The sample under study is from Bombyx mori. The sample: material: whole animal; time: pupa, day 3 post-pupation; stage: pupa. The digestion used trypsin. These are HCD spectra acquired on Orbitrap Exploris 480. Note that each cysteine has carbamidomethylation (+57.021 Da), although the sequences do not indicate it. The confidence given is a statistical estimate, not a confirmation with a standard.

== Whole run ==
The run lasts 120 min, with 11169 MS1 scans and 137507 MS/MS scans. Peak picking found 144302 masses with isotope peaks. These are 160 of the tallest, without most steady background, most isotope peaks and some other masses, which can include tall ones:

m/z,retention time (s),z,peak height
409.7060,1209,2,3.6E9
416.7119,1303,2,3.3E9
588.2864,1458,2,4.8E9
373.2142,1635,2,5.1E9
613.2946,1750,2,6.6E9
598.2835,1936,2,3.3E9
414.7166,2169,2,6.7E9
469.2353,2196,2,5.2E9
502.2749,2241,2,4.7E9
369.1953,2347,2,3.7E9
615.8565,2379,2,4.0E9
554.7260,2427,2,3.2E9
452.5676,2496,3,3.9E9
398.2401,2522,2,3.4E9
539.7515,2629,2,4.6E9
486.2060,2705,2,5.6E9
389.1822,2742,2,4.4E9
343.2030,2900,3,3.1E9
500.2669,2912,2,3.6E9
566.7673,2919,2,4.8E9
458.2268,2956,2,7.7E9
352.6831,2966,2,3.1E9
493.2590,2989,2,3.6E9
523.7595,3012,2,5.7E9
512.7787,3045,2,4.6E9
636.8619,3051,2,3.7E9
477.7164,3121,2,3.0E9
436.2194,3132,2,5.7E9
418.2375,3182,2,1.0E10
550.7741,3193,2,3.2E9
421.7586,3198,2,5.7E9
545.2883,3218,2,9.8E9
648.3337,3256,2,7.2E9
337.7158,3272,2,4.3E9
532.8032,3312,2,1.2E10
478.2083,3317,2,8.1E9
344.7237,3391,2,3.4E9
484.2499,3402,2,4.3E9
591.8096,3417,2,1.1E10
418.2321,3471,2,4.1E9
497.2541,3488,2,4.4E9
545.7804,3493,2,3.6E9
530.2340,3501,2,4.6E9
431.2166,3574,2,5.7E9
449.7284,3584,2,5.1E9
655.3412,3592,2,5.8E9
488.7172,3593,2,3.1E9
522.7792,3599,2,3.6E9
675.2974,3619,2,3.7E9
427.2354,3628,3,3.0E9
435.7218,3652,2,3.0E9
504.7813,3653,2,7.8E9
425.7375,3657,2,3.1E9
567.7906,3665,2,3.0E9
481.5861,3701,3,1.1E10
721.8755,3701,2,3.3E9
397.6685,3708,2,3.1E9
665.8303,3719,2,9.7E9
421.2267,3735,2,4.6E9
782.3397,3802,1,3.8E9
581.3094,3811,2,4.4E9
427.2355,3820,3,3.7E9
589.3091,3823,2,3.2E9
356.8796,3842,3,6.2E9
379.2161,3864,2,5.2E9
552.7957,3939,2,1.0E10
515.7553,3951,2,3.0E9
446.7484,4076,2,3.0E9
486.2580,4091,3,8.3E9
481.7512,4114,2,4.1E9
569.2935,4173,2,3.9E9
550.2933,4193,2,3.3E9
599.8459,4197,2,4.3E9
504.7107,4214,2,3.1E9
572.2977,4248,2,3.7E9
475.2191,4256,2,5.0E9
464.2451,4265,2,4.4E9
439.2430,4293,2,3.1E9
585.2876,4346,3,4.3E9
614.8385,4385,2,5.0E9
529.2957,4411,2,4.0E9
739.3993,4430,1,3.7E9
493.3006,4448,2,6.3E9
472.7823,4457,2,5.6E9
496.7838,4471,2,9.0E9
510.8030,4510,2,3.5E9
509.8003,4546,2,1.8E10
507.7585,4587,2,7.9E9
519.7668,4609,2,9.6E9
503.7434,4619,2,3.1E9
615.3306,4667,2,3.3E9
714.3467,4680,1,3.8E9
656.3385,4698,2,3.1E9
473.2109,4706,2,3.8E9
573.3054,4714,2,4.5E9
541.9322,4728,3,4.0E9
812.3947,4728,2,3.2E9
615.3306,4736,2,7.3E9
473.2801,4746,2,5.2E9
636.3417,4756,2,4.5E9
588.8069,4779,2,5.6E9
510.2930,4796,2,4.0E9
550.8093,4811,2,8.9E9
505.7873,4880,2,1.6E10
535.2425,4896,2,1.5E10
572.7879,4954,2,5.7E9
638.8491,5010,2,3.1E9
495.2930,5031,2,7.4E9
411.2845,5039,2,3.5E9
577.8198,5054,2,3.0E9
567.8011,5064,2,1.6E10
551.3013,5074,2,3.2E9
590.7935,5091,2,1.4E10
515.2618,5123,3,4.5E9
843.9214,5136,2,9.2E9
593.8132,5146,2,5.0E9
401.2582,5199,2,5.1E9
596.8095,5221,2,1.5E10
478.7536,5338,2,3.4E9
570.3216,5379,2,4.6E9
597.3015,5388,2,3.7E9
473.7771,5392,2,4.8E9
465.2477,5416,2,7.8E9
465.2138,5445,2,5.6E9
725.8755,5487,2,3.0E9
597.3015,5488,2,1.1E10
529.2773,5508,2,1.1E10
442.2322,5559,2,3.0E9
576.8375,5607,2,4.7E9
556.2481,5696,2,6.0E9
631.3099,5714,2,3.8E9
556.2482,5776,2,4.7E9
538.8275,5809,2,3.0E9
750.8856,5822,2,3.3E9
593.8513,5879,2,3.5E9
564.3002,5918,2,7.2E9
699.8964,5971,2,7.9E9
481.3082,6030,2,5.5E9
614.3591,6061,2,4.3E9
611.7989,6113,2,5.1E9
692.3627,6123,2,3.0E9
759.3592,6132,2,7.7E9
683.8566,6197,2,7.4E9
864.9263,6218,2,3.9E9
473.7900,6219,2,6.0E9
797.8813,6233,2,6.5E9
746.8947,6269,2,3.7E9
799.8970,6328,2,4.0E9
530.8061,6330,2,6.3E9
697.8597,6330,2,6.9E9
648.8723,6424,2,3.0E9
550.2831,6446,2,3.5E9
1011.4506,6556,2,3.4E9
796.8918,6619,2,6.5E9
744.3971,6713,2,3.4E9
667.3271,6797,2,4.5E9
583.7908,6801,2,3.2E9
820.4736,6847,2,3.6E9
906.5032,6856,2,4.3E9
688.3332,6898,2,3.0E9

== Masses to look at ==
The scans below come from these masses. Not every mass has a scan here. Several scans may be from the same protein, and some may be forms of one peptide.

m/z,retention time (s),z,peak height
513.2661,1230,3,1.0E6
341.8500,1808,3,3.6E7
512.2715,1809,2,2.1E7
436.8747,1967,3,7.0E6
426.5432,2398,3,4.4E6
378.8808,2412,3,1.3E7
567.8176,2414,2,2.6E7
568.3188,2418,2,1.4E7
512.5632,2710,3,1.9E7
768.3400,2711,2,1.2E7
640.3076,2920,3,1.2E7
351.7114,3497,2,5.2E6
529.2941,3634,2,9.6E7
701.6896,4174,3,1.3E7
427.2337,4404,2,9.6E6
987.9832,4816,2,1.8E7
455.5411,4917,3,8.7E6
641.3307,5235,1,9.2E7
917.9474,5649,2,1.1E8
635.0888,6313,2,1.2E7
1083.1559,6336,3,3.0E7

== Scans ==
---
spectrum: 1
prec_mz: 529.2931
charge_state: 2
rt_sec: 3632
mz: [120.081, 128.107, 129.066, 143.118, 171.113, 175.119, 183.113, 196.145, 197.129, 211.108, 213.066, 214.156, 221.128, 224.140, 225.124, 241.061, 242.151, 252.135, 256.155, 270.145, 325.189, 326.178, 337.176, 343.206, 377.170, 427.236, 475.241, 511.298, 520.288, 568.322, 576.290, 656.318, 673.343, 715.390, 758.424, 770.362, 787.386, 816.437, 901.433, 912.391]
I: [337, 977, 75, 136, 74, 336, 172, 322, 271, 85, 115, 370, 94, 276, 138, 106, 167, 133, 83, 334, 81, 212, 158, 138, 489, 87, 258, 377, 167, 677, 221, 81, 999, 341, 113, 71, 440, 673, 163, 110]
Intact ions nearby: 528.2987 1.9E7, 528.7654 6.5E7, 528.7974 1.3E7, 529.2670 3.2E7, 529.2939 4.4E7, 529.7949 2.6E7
Suggested sequence: QLTFGPAPAR
Probability: 99%
Annotated peaks:
F immonium: 120.081
y1: 175.119
a2: 214.156
b2-H2O: 224.140
b2-NH3: 225.124
b2: 242.151
y5²⁺: 256.155
b3-H2O: 325.189
y3-NH3: 326.178
y3: 343.206
y5: 511.298
parent-H2O²⁺: 520.288
y6: 568.322
b7: 715.390
y8: 816.437

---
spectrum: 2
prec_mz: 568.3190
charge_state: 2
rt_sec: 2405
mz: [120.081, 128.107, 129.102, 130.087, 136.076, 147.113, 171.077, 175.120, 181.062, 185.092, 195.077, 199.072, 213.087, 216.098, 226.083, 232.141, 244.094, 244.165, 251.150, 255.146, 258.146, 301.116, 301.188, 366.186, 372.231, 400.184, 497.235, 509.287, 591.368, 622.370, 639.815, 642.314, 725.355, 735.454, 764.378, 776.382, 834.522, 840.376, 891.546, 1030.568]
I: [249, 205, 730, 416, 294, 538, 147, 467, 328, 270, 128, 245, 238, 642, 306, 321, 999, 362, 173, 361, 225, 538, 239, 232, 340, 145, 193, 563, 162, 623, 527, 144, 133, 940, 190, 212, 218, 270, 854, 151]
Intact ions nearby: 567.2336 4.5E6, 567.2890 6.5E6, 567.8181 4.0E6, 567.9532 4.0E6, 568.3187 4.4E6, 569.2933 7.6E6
Suggested sequence: NEGVIIHAGPK isolated at M+1
Probability: 99%
Annotated peaks:
y1-H2O: 129.102
y1-NH3: 130.087
y1: 147.113
a2: 216.098
b2-H2O: 226.083
b2: 244.094
y2: 244.165
internal-IH: 251.150
y5²⁺: 255.146
b3: 301.116
y3: 301.188
b4: 400.184
y5: 509.287
y6: 622.370
y7: 735.454
y8: 834.522
y9: 891.546

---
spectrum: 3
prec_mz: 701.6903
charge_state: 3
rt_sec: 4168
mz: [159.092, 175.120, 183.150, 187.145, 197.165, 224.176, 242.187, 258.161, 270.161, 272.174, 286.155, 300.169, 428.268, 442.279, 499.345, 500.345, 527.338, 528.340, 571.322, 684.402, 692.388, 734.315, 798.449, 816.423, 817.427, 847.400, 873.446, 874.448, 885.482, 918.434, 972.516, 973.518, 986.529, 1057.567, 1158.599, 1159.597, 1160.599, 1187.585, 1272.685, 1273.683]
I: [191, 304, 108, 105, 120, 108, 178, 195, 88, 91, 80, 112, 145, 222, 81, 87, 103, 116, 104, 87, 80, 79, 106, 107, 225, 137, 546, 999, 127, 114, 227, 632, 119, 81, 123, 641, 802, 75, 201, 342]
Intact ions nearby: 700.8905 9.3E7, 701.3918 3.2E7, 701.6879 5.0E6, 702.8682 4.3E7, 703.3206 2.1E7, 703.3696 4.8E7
Suggested sequence: KAACDTSLAQATSNLEPIGR
Probability: 99%
Annotated peaks:
y1: 175.120
y4: 442.279
y5: 571.322
y6: 684.402
b7: 734.315
y7: 798.449
b8: 847.400
y8: 885.482
b9: 918.434
y9: 986.529
y10: 1057.567

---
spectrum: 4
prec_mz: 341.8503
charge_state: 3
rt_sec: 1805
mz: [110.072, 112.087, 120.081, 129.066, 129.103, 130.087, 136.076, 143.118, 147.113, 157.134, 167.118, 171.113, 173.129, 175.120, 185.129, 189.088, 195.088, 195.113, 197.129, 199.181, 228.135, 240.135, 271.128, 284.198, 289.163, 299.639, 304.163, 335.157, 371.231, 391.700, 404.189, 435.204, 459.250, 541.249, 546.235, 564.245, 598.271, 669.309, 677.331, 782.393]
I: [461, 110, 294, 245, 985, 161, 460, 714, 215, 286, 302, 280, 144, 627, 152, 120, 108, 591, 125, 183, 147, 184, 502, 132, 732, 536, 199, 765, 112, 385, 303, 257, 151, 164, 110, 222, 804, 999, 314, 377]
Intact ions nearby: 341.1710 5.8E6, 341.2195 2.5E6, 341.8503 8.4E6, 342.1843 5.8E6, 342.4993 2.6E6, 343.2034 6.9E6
Suggested sequence: AGILAGHDNR
Probability: 99%
Annotated peaks:
H immonium: 110.072
R-NH3 immonium: 112.087
b2: 129.066
internal-GI-CO: 143.118
internal-LA-CO: 157.134
internal-GI: 171.113
y1: 175.120
internal-LA: 185.129
internal-GH: 195.088
y4²⁺: 271.128
internal-GIL: 284.198
y2: 289.163
y5²⁺: 299.639
y6²⁺: 335.157
y7²⁺: 391.700
y3: 404.189
y4: 541.249
y5: 598.271
y6: 669.309
y7: 782.393

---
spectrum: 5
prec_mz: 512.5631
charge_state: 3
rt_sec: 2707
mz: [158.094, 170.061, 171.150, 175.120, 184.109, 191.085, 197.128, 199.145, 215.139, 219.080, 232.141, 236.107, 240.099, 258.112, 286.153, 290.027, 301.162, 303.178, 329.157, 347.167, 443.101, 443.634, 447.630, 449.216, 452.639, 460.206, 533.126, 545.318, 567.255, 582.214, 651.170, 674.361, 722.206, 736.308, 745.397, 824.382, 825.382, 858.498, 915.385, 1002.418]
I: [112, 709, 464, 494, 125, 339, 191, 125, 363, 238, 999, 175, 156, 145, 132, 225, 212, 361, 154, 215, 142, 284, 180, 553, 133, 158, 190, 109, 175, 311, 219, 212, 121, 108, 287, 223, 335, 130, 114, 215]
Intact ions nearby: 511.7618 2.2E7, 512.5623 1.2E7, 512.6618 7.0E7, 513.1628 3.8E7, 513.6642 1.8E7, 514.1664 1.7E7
Suggested sequence: ELPGHSGYLSCCR
Probability: 90%
Annotated peaks:
y1-NH3: 158.094
y1: 175.120
a2: 215.139
y4: 582.214
y7: 915.385
y8: 1002.418

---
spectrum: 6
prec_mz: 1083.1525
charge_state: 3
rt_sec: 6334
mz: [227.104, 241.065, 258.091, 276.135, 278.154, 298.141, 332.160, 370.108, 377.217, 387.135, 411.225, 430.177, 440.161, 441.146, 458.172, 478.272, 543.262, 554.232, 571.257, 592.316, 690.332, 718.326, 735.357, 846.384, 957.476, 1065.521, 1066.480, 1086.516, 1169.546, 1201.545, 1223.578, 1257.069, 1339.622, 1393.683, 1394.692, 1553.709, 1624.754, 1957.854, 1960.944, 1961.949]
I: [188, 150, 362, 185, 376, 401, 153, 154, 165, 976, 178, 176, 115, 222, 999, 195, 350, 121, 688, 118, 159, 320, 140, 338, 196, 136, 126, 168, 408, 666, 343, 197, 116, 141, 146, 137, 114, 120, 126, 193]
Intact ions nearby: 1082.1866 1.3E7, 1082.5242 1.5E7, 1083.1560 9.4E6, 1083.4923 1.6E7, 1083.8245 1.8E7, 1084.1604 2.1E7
Suggested sequence: CPEALFQPSFLGM[+15.9949]EACGIHETTYNSIMK
Probability: 90%
Annotated peaks:
internal-PE: 227.104
b2: 258.091
internal-FQ: 276.135
y2: 278.154
internal-PEA: 298.141
internal-PSF: 332.160
b3: 387.135
internal-PEAL: 411.225
a4: 430.177
b4-H2O: 440.161
b4: 458.172
y4: 478.272
a5: 543.262
b5: 571.257
y5: 592.316
a6: 690.332
b6: 718.326
b7: 846.384
y8: 957.476
y9: 1086.516
y21-CH4SO²⁺: 1169.546
y21²⁺: 1201.545
y10: 1223.578
y22-NH3²⁺: 1257.069
y12: 1393.683
y12 M+1: 1394.692
y13: 1553.709
y14: 1624.754
y17: 1957.854

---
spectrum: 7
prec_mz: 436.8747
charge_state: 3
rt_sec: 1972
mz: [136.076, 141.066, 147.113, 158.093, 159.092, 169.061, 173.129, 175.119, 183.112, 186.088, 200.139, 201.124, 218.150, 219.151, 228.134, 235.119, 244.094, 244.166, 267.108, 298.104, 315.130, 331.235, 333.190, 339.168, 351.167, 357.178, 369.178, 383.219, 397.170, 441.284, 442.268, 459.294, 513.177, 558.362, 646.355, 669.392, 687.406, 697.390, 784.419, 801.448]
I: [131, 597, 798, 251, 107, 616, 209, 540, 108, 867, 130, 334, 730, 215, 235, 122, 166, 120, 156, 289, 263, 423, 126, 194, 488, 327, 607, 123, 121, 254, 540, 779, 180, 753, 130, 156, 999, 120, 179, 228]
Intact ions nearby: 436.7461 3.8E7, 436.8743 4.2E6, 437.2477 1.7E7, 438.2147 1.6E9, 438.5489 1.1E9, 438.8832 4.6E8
Suggested sequence: no reliable match
A peptide near this m/z would explain some peaks: ANEVQIAK (2+, m/z 436.75): y1 147.113, b2 186.088, y2 218.150, b3 315.130, y3 331.235, y4 459.294, y5 558.362, y6 687.406, y7 801.448

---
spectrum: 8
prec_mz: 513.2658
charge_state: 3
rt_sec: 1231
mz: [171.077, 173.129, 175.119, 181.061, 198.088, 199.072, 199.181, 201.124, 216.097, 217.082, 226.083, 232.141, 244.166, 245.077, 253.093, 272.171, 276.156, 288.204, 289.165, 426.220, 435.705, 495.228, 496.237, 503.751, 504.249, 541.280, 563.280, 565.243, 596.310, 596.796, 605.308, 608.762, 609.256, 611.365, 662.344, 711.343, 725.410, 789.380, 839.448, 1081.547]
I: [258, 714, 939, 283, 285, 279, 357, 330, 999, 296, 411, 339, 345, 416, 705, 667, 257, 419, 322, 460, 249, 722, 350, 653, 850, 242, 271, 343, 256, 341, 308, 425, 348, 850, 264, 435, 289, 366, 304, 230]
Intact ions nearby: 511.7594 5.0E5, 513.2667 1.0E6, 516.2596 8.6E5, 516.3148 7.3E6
Suggested sequence: TNLQNQNNPNRPK
Probability: 99%
Annotated peaks:
b2-H2O: 198.088
b2-NH3: 199.072
b2: 216.097
y2: 244.166
y9²⁺: 541.280
y10-NH3²⁺: 596.796
y10²⁺: 605.308
y5: 611.365
y6: 725.410
y7: 839.448
y9: 1081.547

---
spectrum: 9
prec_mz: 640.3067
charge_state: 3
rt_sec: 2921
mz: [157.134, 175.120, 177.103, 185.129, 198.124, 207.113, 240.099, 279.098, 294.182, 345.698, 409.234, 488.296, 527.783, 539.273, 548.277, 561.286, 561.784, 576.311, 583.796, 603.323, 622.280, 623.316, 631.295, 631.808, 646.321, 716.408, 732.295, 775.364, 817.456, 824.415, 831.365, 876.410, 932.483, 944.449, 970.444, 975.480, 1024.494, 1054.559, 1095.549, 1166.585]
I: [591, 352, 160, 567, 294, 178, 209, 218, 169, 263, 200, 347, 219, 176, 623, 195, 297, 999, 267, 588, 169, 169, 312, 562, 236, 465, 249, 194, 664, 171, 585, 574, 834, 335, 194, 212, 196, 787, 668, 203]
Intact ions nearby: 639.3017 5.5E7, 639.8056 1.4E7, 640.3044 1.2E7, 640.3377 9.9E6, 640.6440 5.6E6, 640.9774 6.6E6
Suggested sequence: FGSSHTDVIVTENENAAK
Probability: 90%
Annotated peaks:
a2: 177.103
y6: 646.321
b7: 732.295
y7: 775.364
b8: 831.365
y8: 876.410
b9: 944.449
y9: 975.480

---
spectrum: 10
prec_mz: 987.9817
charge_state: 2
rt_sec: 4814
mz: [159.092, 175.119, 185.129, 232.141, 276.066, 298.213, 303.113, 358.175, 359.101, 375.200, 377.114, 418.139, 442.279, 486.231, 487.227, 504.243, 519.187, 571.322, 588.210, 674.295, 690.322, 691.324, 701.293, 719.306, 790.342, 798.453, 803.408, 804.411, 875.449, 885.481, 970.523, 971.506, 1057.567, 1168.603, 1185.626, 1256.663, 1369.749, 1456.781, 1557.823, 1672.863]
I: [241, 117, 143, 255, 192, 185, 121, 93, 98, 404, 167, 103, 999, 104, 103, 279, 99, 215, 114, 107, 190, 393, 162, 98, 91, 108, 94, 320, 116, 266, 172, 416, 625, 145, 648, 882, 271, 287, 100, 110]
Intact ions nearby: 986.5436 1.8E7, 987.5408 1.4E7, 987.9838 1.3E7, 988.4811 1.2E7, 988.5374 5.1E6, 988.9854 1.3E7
Compared with scan 3, the neutral mass is about 128.10 Da lighter. The peaks in common include that scan's y1, y4, y5, y7, y8 and y10. Shifted by that mass: scan 3's b8 to 719.306 (b7 here), b9 to 790.342 (b8 here).
Suggested sequence: AACDTSLAQATSNLEPIGR
Probability: 99%
Annotated peaks:
y1: 175.119
internal-LA: 185.129
y2: 232.141
internal-CD: 276.066
b3: 303.113
internal-CDT-H2O: 359.101
internal-CDT: 377.114
b4: 418.139
y4: 442.279
b5: 519.187
y5: 571.322
b6-H2O: 588.210
b7-H2O: 701.293
b7: 719.306
b8: 790.342
y7: 798.453
y8: 885.481
y10: 1057.567
y11-NH3: 1168.603
y11: 1185.626
y12: 1256.663
y13: 1369.749
y14: 1456.781
y15: 1557.823
y16: 1672.863

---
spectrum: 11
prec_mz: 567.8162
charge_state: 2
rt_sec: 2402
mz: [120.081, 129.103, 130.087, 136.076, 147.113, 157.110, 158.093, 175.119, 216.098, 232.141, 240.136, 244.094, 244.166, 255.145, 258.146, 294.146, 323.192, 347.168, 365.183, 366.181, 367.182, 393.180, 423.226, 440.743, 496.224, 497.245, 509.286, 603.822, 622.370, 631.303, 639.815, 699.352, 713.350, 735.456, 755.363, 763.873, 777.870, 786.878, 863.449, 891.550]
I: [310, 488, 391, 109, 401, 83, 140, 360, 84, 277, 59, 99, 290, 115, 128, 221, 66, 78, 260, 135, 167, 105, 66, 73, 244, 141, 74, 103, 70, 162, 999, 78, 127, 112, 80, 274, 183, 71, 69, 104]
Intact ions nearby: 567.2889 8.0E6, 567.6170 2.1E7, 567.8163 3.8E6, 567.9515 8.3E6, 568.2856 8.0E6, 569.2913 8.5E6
Suggested sequence: NEGVIIHAGPK
Probability: 99%
Annotated peaks:
y1-H2O: 129.103
y1-NH3: 130.087
y1: 147.113
a2: 216.098
b2: 244.094
y2: 244.166
y5²⁺: 255.145
y5: 509.286
y6: 622.370
y7: 735.456
y9: 891.550

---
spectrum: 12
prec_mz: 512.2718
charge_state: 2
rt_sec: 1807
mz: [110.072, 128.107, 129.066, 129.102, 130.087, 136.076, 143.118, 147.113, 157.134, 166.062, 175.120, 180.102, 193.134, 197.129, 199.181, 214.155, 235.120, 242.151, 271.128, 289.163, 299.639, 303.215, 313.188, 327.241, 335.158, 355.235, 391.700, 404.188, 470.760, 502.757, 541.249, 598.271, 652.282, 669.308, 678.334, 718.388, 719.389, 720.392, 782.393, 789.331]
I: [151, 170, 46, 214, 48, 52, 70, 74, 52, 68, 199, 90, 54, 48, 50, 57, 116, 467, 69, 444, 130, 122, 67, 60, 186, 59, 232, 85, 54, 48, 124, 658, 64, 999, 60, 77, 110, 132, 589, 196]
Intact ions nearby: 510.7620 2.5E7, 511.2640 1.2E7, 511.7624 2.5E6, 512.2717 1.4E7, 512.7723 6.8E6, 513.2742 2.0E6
The same neutral mass as scan 4, in a different charge state and at about the same time. Shared peaks include that scan's y3, y4, y5, y5²⁺, y6, y6²⁺, y7 and y7²⁺.
Suggested sequence: AGILAGHDNR
Probability: 99%
Annotated peaks:
H immonium: 110.072
b2: 129.066
y1: 175.120
a3: 214.155
b3: 242.151
y2: 289.163
y5²⁺: 299.639
a4: 327.241
y6²⁺: 335.158
b4: 355.235
y7²⁺: 391.700
y3: 404.188
y4: 541.249
y5: 598.271
y6-NH3: 652.282
y6: 669.308
y7: 782.393

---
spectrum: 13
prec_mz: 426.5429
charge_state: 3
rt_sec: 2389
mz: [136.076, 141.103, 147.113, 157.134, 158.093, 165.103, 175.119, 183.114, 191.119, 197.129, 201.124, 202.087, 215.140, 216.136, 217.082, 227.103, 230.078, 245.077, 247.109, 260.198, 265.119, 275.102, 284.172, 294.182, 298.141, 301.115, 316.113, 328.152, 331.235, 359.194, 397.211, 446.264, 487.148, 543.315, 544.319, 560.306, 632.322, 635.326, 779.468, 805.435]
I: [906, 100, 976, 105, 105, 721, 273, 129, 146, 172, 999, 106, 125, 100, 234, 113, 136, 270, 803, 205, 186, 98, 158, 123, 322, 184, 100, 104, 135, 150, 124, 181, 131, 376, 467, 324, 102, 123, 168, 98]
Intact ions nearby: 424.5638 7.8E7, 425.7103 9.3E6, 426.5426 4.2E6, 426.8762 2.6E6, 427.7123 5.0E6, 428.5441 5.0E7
Suggested sequence: DLDEAVDHVHK
Probability: 90%
Annotated peaks:
y1: 147.113
a2: 201.124
y2: 284.172
internal-DEA: 316.113
y6-NH3²⁺: 359.194
y5: 635.326
y7: 805.435

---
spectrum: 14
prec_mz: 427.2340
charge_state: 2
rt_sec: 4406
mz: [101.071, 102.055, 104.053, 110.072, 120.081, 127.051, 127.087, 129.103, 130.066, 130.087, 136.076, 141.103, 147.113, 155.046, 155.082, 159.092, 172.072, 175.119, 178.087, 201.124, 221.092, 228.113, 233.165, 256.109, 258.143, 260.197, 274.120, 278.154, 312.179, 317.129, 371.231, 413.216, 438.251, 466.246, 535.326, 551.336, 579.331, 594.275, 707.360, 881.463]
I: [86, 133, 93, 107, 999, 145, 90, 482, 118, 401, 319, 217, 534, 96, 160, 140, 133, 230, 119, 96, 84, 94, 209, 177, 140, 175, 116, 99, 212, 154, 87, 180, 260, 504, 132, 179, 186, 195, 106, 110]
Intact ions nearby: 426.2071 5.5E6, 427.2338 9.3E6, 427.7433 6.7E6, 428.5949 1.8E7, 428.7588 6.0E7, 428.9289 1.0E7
Suggested sequence: GNFFQLK
Probability: 95%
Annotated peaks:
Q immonium: 101.071
F immonium: 120.081
y1-H2O: 129.103
y1-NH3: 130.087
y1: 147.113
b2-NH3: 155.046
b2: 172.072
y2: 260.197
y3-NH3: 371.231
y4: 535.326
b5: 594.275
b6: 707.360

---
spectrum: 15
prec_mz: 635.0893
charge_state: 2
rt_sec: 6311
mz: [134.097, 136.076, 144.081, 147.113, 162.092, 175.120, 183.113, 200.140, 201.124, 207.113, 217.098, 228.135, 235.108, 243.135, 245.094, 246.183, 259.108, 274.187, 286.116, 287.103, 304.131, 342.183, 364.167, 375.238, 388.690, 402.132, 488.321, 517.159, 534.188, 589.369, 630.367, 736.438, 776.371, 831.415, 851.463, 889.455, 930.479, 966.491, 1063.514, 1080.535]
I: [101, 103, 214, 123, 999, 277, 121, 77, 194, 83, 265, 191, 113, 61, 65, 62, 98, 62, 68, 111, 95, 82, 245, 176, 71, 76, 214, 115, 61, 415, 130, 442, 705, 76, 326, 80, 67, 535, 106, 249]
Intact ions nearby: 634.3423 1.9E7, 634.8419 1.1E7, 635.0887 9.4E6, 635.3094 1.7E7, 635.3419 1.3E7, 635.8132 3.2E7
Suggested sequence: no reliable match

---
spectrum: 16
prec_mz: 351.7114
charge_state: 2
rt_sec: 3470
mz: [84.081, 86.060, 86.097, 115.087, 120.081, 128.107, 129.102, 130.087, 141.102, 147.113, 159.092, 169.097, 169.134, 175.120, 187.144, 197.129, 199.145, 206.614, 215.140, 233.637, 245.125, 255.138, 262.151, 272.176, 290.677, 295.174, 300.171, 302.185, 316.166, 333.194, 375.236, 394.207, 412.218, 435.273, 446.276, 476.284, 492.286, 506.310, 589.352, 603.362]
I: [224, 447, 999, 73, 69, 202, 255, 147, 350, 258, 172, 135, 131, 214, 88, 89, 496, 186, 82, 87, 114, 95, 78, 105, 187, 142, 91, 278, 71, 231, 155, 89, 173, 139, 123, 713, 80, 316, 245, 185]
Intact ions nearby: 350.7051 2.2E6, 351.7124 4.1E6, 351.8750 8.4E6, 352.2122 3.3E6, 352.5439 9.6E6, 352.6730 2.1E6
Suggested sequence: no confident match

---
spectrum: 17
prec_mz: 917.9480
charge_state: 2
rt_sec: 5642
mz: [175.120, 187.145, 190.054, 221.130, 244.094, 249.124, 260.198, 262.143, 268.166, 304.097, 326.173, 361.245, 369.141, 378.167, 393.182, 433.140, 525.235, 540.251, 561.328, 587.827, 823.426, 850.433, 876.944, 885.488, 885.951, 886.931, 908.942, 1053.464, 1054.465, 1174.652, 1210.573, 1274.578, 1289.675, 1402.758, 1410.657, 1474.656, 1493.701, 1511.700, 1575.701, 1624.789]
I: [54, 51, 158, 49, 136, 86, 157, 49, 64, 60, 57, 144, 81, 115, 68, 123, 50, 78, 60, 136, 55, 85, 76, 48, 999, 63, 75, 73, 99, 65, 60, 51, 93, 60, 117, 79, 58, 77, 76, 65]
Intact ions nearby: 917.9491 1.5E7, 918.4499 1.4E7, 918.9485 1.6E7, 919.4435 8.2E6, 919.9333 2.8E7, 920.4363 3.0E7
Suggested sequence: [+42.0106]-M[+15.9949]NELDSLRQEAETLK
Probability: 99%
Annotated peaks:
b1: 190.054
y2: 260.198
b2: 304.097
y3: 361.245
b3-CH4SO: 369.141
b3: 433.140
y5: 561.328
y10²⁺: 587.827
y14²⁺: 823.426
parent-CH4SO²⁺: 885.951
parent-H2O²⁺: 908.942
y10: 1174.652
b10-CH4SO: 1210.573
b10: 1274.578
y11: 1289.675
y12: 1402.758
b12-CH4SO: 1410.657
b12: 1474.656
b13-CH4SO: 1511.700
b13: 1575.701
b14-CH4SO: 1624.789

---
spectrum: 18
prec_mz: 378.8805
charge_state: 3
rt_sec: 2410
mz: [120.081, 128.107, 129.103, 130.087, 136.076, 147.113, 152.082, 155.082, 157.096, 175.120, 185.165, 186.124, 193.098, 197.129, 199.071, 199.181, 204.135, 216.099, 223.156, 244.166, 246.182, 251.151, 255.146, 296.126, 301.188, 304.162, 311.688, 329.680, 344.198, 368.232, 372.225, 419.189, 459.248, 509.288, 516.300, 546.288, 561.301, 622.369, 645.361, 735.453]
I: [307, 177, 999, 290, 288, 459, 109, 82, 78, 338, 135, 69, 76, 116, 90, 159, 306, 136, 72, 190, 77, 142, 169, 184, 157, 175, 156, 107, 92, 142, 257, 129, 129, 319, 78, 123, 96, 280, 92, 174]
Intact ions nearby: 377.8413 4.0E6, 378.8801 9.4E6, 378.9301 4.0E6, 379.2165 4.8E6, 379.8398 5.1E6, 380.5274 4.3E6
The same neutral mass as scan 11, in a different charge state and at about the same time. Shared peaks include that scan's y1, y2, y5, y5²⁺, y6 and y7.
Suggested sequence: NEGVIIHAGPK
Probability: 99%
Annotated peaks:
y1-H2O: 129.103
y1-NH3: 130.087
y1: 147.113
a2: 216.099
y2: 244.166
y5²⁺: 255.146
y3: 301.188
y6²⁺: 311.688
y7²⁺: 368.232
y4: 372.225
y5: 509.288
y6: 622.369
y7: 735.453

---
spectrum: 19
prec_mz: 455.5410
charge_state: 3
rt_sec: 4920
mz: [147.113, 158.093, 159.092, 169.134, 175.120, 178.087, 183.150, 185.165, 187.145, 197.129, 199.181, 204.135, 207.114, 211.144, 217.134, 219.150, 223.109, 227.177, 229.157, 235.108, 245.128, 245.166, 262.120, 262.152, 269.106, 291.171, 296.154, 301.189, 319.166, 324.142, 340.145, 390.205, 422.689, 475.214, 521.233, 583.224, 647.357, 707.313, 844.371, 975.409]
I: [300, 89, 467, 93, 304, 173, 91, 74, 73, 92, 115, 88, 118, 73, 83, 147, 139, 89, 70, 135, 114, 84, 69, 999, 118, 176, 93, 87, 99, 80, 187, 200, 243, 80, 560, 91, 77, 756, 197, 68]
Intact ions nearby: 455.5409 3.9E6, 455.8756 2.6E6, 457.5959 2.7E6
Suggested sequence: [+42.0106]-IYAMHWGSDSR
Probability: 90%
Annotated peaks:
y1-NH3: 158.093
W immonium: 159.092
y1: 175.120
internal-YA-CO: 207.114
internal-YA: 235.108
y2-NH3: 245.128
y2: 262.152
internal-MH: 269.106
a2: 291.171
b2: 319.166
internal-AMH: 340.145
b3: 390.205
b6²⁺: 422.689
b4: 521.233
y6: 707.313
b6: 844.371
y8: 975.409

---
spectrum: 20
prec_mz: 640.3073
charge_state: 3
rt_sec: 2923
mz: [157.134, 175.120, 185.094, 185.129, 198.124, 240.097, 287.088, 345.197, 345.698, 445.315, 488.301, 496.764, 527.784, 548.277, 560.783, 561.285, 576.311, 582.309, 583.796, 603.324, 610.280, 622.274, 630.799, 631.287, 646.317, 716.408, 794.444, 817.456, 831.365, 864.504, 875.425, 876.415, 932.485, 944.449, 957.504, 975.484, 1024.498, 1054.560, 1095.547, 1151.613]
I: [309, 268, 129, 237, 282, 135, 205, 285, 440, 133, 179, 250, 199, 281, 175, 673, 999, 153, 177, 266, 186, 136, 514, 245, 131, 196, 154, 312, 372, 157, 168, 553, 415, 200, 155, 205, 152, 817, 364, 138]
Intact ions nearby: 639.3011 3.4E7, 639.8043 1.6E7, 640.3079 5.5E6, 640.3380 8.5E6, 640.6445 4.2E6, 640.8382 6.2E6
Same precursor as scan 9 and at about the same time. Recurring here: scan 9's b8, b9, y6, y8 and y9.
Suggested sequence: FGSSHTDVIVTENENAAK
Probability: 60%
Annotated peaks:
y6: 646.317
b8: 831.365
y8: 876.415
b9: 944.449
y9: 975.484

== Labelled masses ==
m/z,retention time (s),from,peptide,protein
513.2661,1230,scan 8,TNLQNQNNPNRPK,SMP-LTD domain-containing protein (A0A8R2M1X2)
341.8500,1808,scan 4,AGILAGHDNR,Heterotrimeric guanine nucleotide-binding protein beta subunit (Q1HPN1)
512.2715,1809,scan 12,AGILAGHDNR,Heterotrimeric guanine nucleotide-binding protein beta subunit (Q1HPN1)
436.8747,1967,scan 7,unknown,-
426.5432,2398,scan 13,DLDEAVDHVHK,Delta-1-pyrroline-5-carboxylate synthase (A0A8R2AMG8)
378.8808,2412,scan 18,NEGVIIHAGPK,Delta-1-pyrroline-5-carboxylate synthase (A0A8R2AMG8)
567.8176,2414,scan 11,NEGVIIHAGPK,Delta-1-pyrroline-5-carboxylate synthase (A0A8R2AMG8)
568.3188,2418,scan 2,NEGVIIHAGPK isolated at M+1,Delta-1-pyrroline-5-carboxylate synthase (A0A8R2AMG8)
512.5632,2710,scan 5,ELPGHSGYLSCCR,Heterotrimeric guanine nucleotide-binding protein beta subunit (Q1HPN1)
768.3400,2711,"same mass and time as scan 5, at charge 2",ELPGHSGYLSCCR,Heterotrimeric guanine nucleotide-binding protein beta subunit (Q1HPN1)
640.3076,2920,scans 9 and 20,FGSSHTDVIVTENENAAK,Delta-1-pyrroline-5-carboxylate synthase (A0A8R2AMG8)
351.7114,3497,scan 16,unknown,-
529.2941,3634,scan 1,QLTFGPAPAR,Delta-1-pyrroline-5-carboxylate synthase (A0A8R2AMG8)
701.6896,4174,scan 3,KAACDTSLAQATSNLEPIGR,Heterotrimeric guanine nucleotide-binding protein beta subunit (Q1HPN1)
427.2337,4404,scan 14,GNFFQLK,SMP-LTD domain-containing protein (A0A8R2M1X2)
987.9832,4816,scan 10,AACDTSLAQATSNLEPIGR,Heterotrimeric guanine nucleotide-binding protein beta subunit (Q1HPN1)
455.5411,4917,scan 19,[+42.0106]-IYAMHWGSDSR,Heterotrimeric guanine nucleotide-binding protein beta subunit (Q1HPN1)
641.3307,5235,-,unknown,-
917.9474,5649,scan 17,[+42.0106]-M[+15.9949]NELDSLRQEAETLK,Heterotrimeric guanine nucleotide-binding protein beta subunit (Q1HPN1)
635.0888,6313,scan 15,unknown,-
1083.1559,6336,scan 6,CPEALFQPSFLGM[+15.9949]EACGIHETTYNSIMK,A4

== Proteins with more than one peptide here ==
- Scans 1, 2, 9, 11, 13 and 18: 4 peptides of Delta-1-pyrroline-5-carboxylate synthase (A0A8R2AMG8). These scans cover residues 638-648, 652-661 and 679-707 of its 788 residues. Scan 20 may belong here too.
- Scans 3, 4, 5, 10, 12, 17 and 19: 6 peptides of Heterotrimeric guanine nucleotide-binding protein beta subunit (733012, Q1HPN1). These scans cover residues 1-15, 23-42, 58-68, 138-150 and 305-314 of its 340 residues.
- Scans 8 and 14: 2 peptides of SMP-LTD domain-containing protein (A0A8R2M1X2). These scans cover residues 307-319 and 380-386 of its 1108 residues.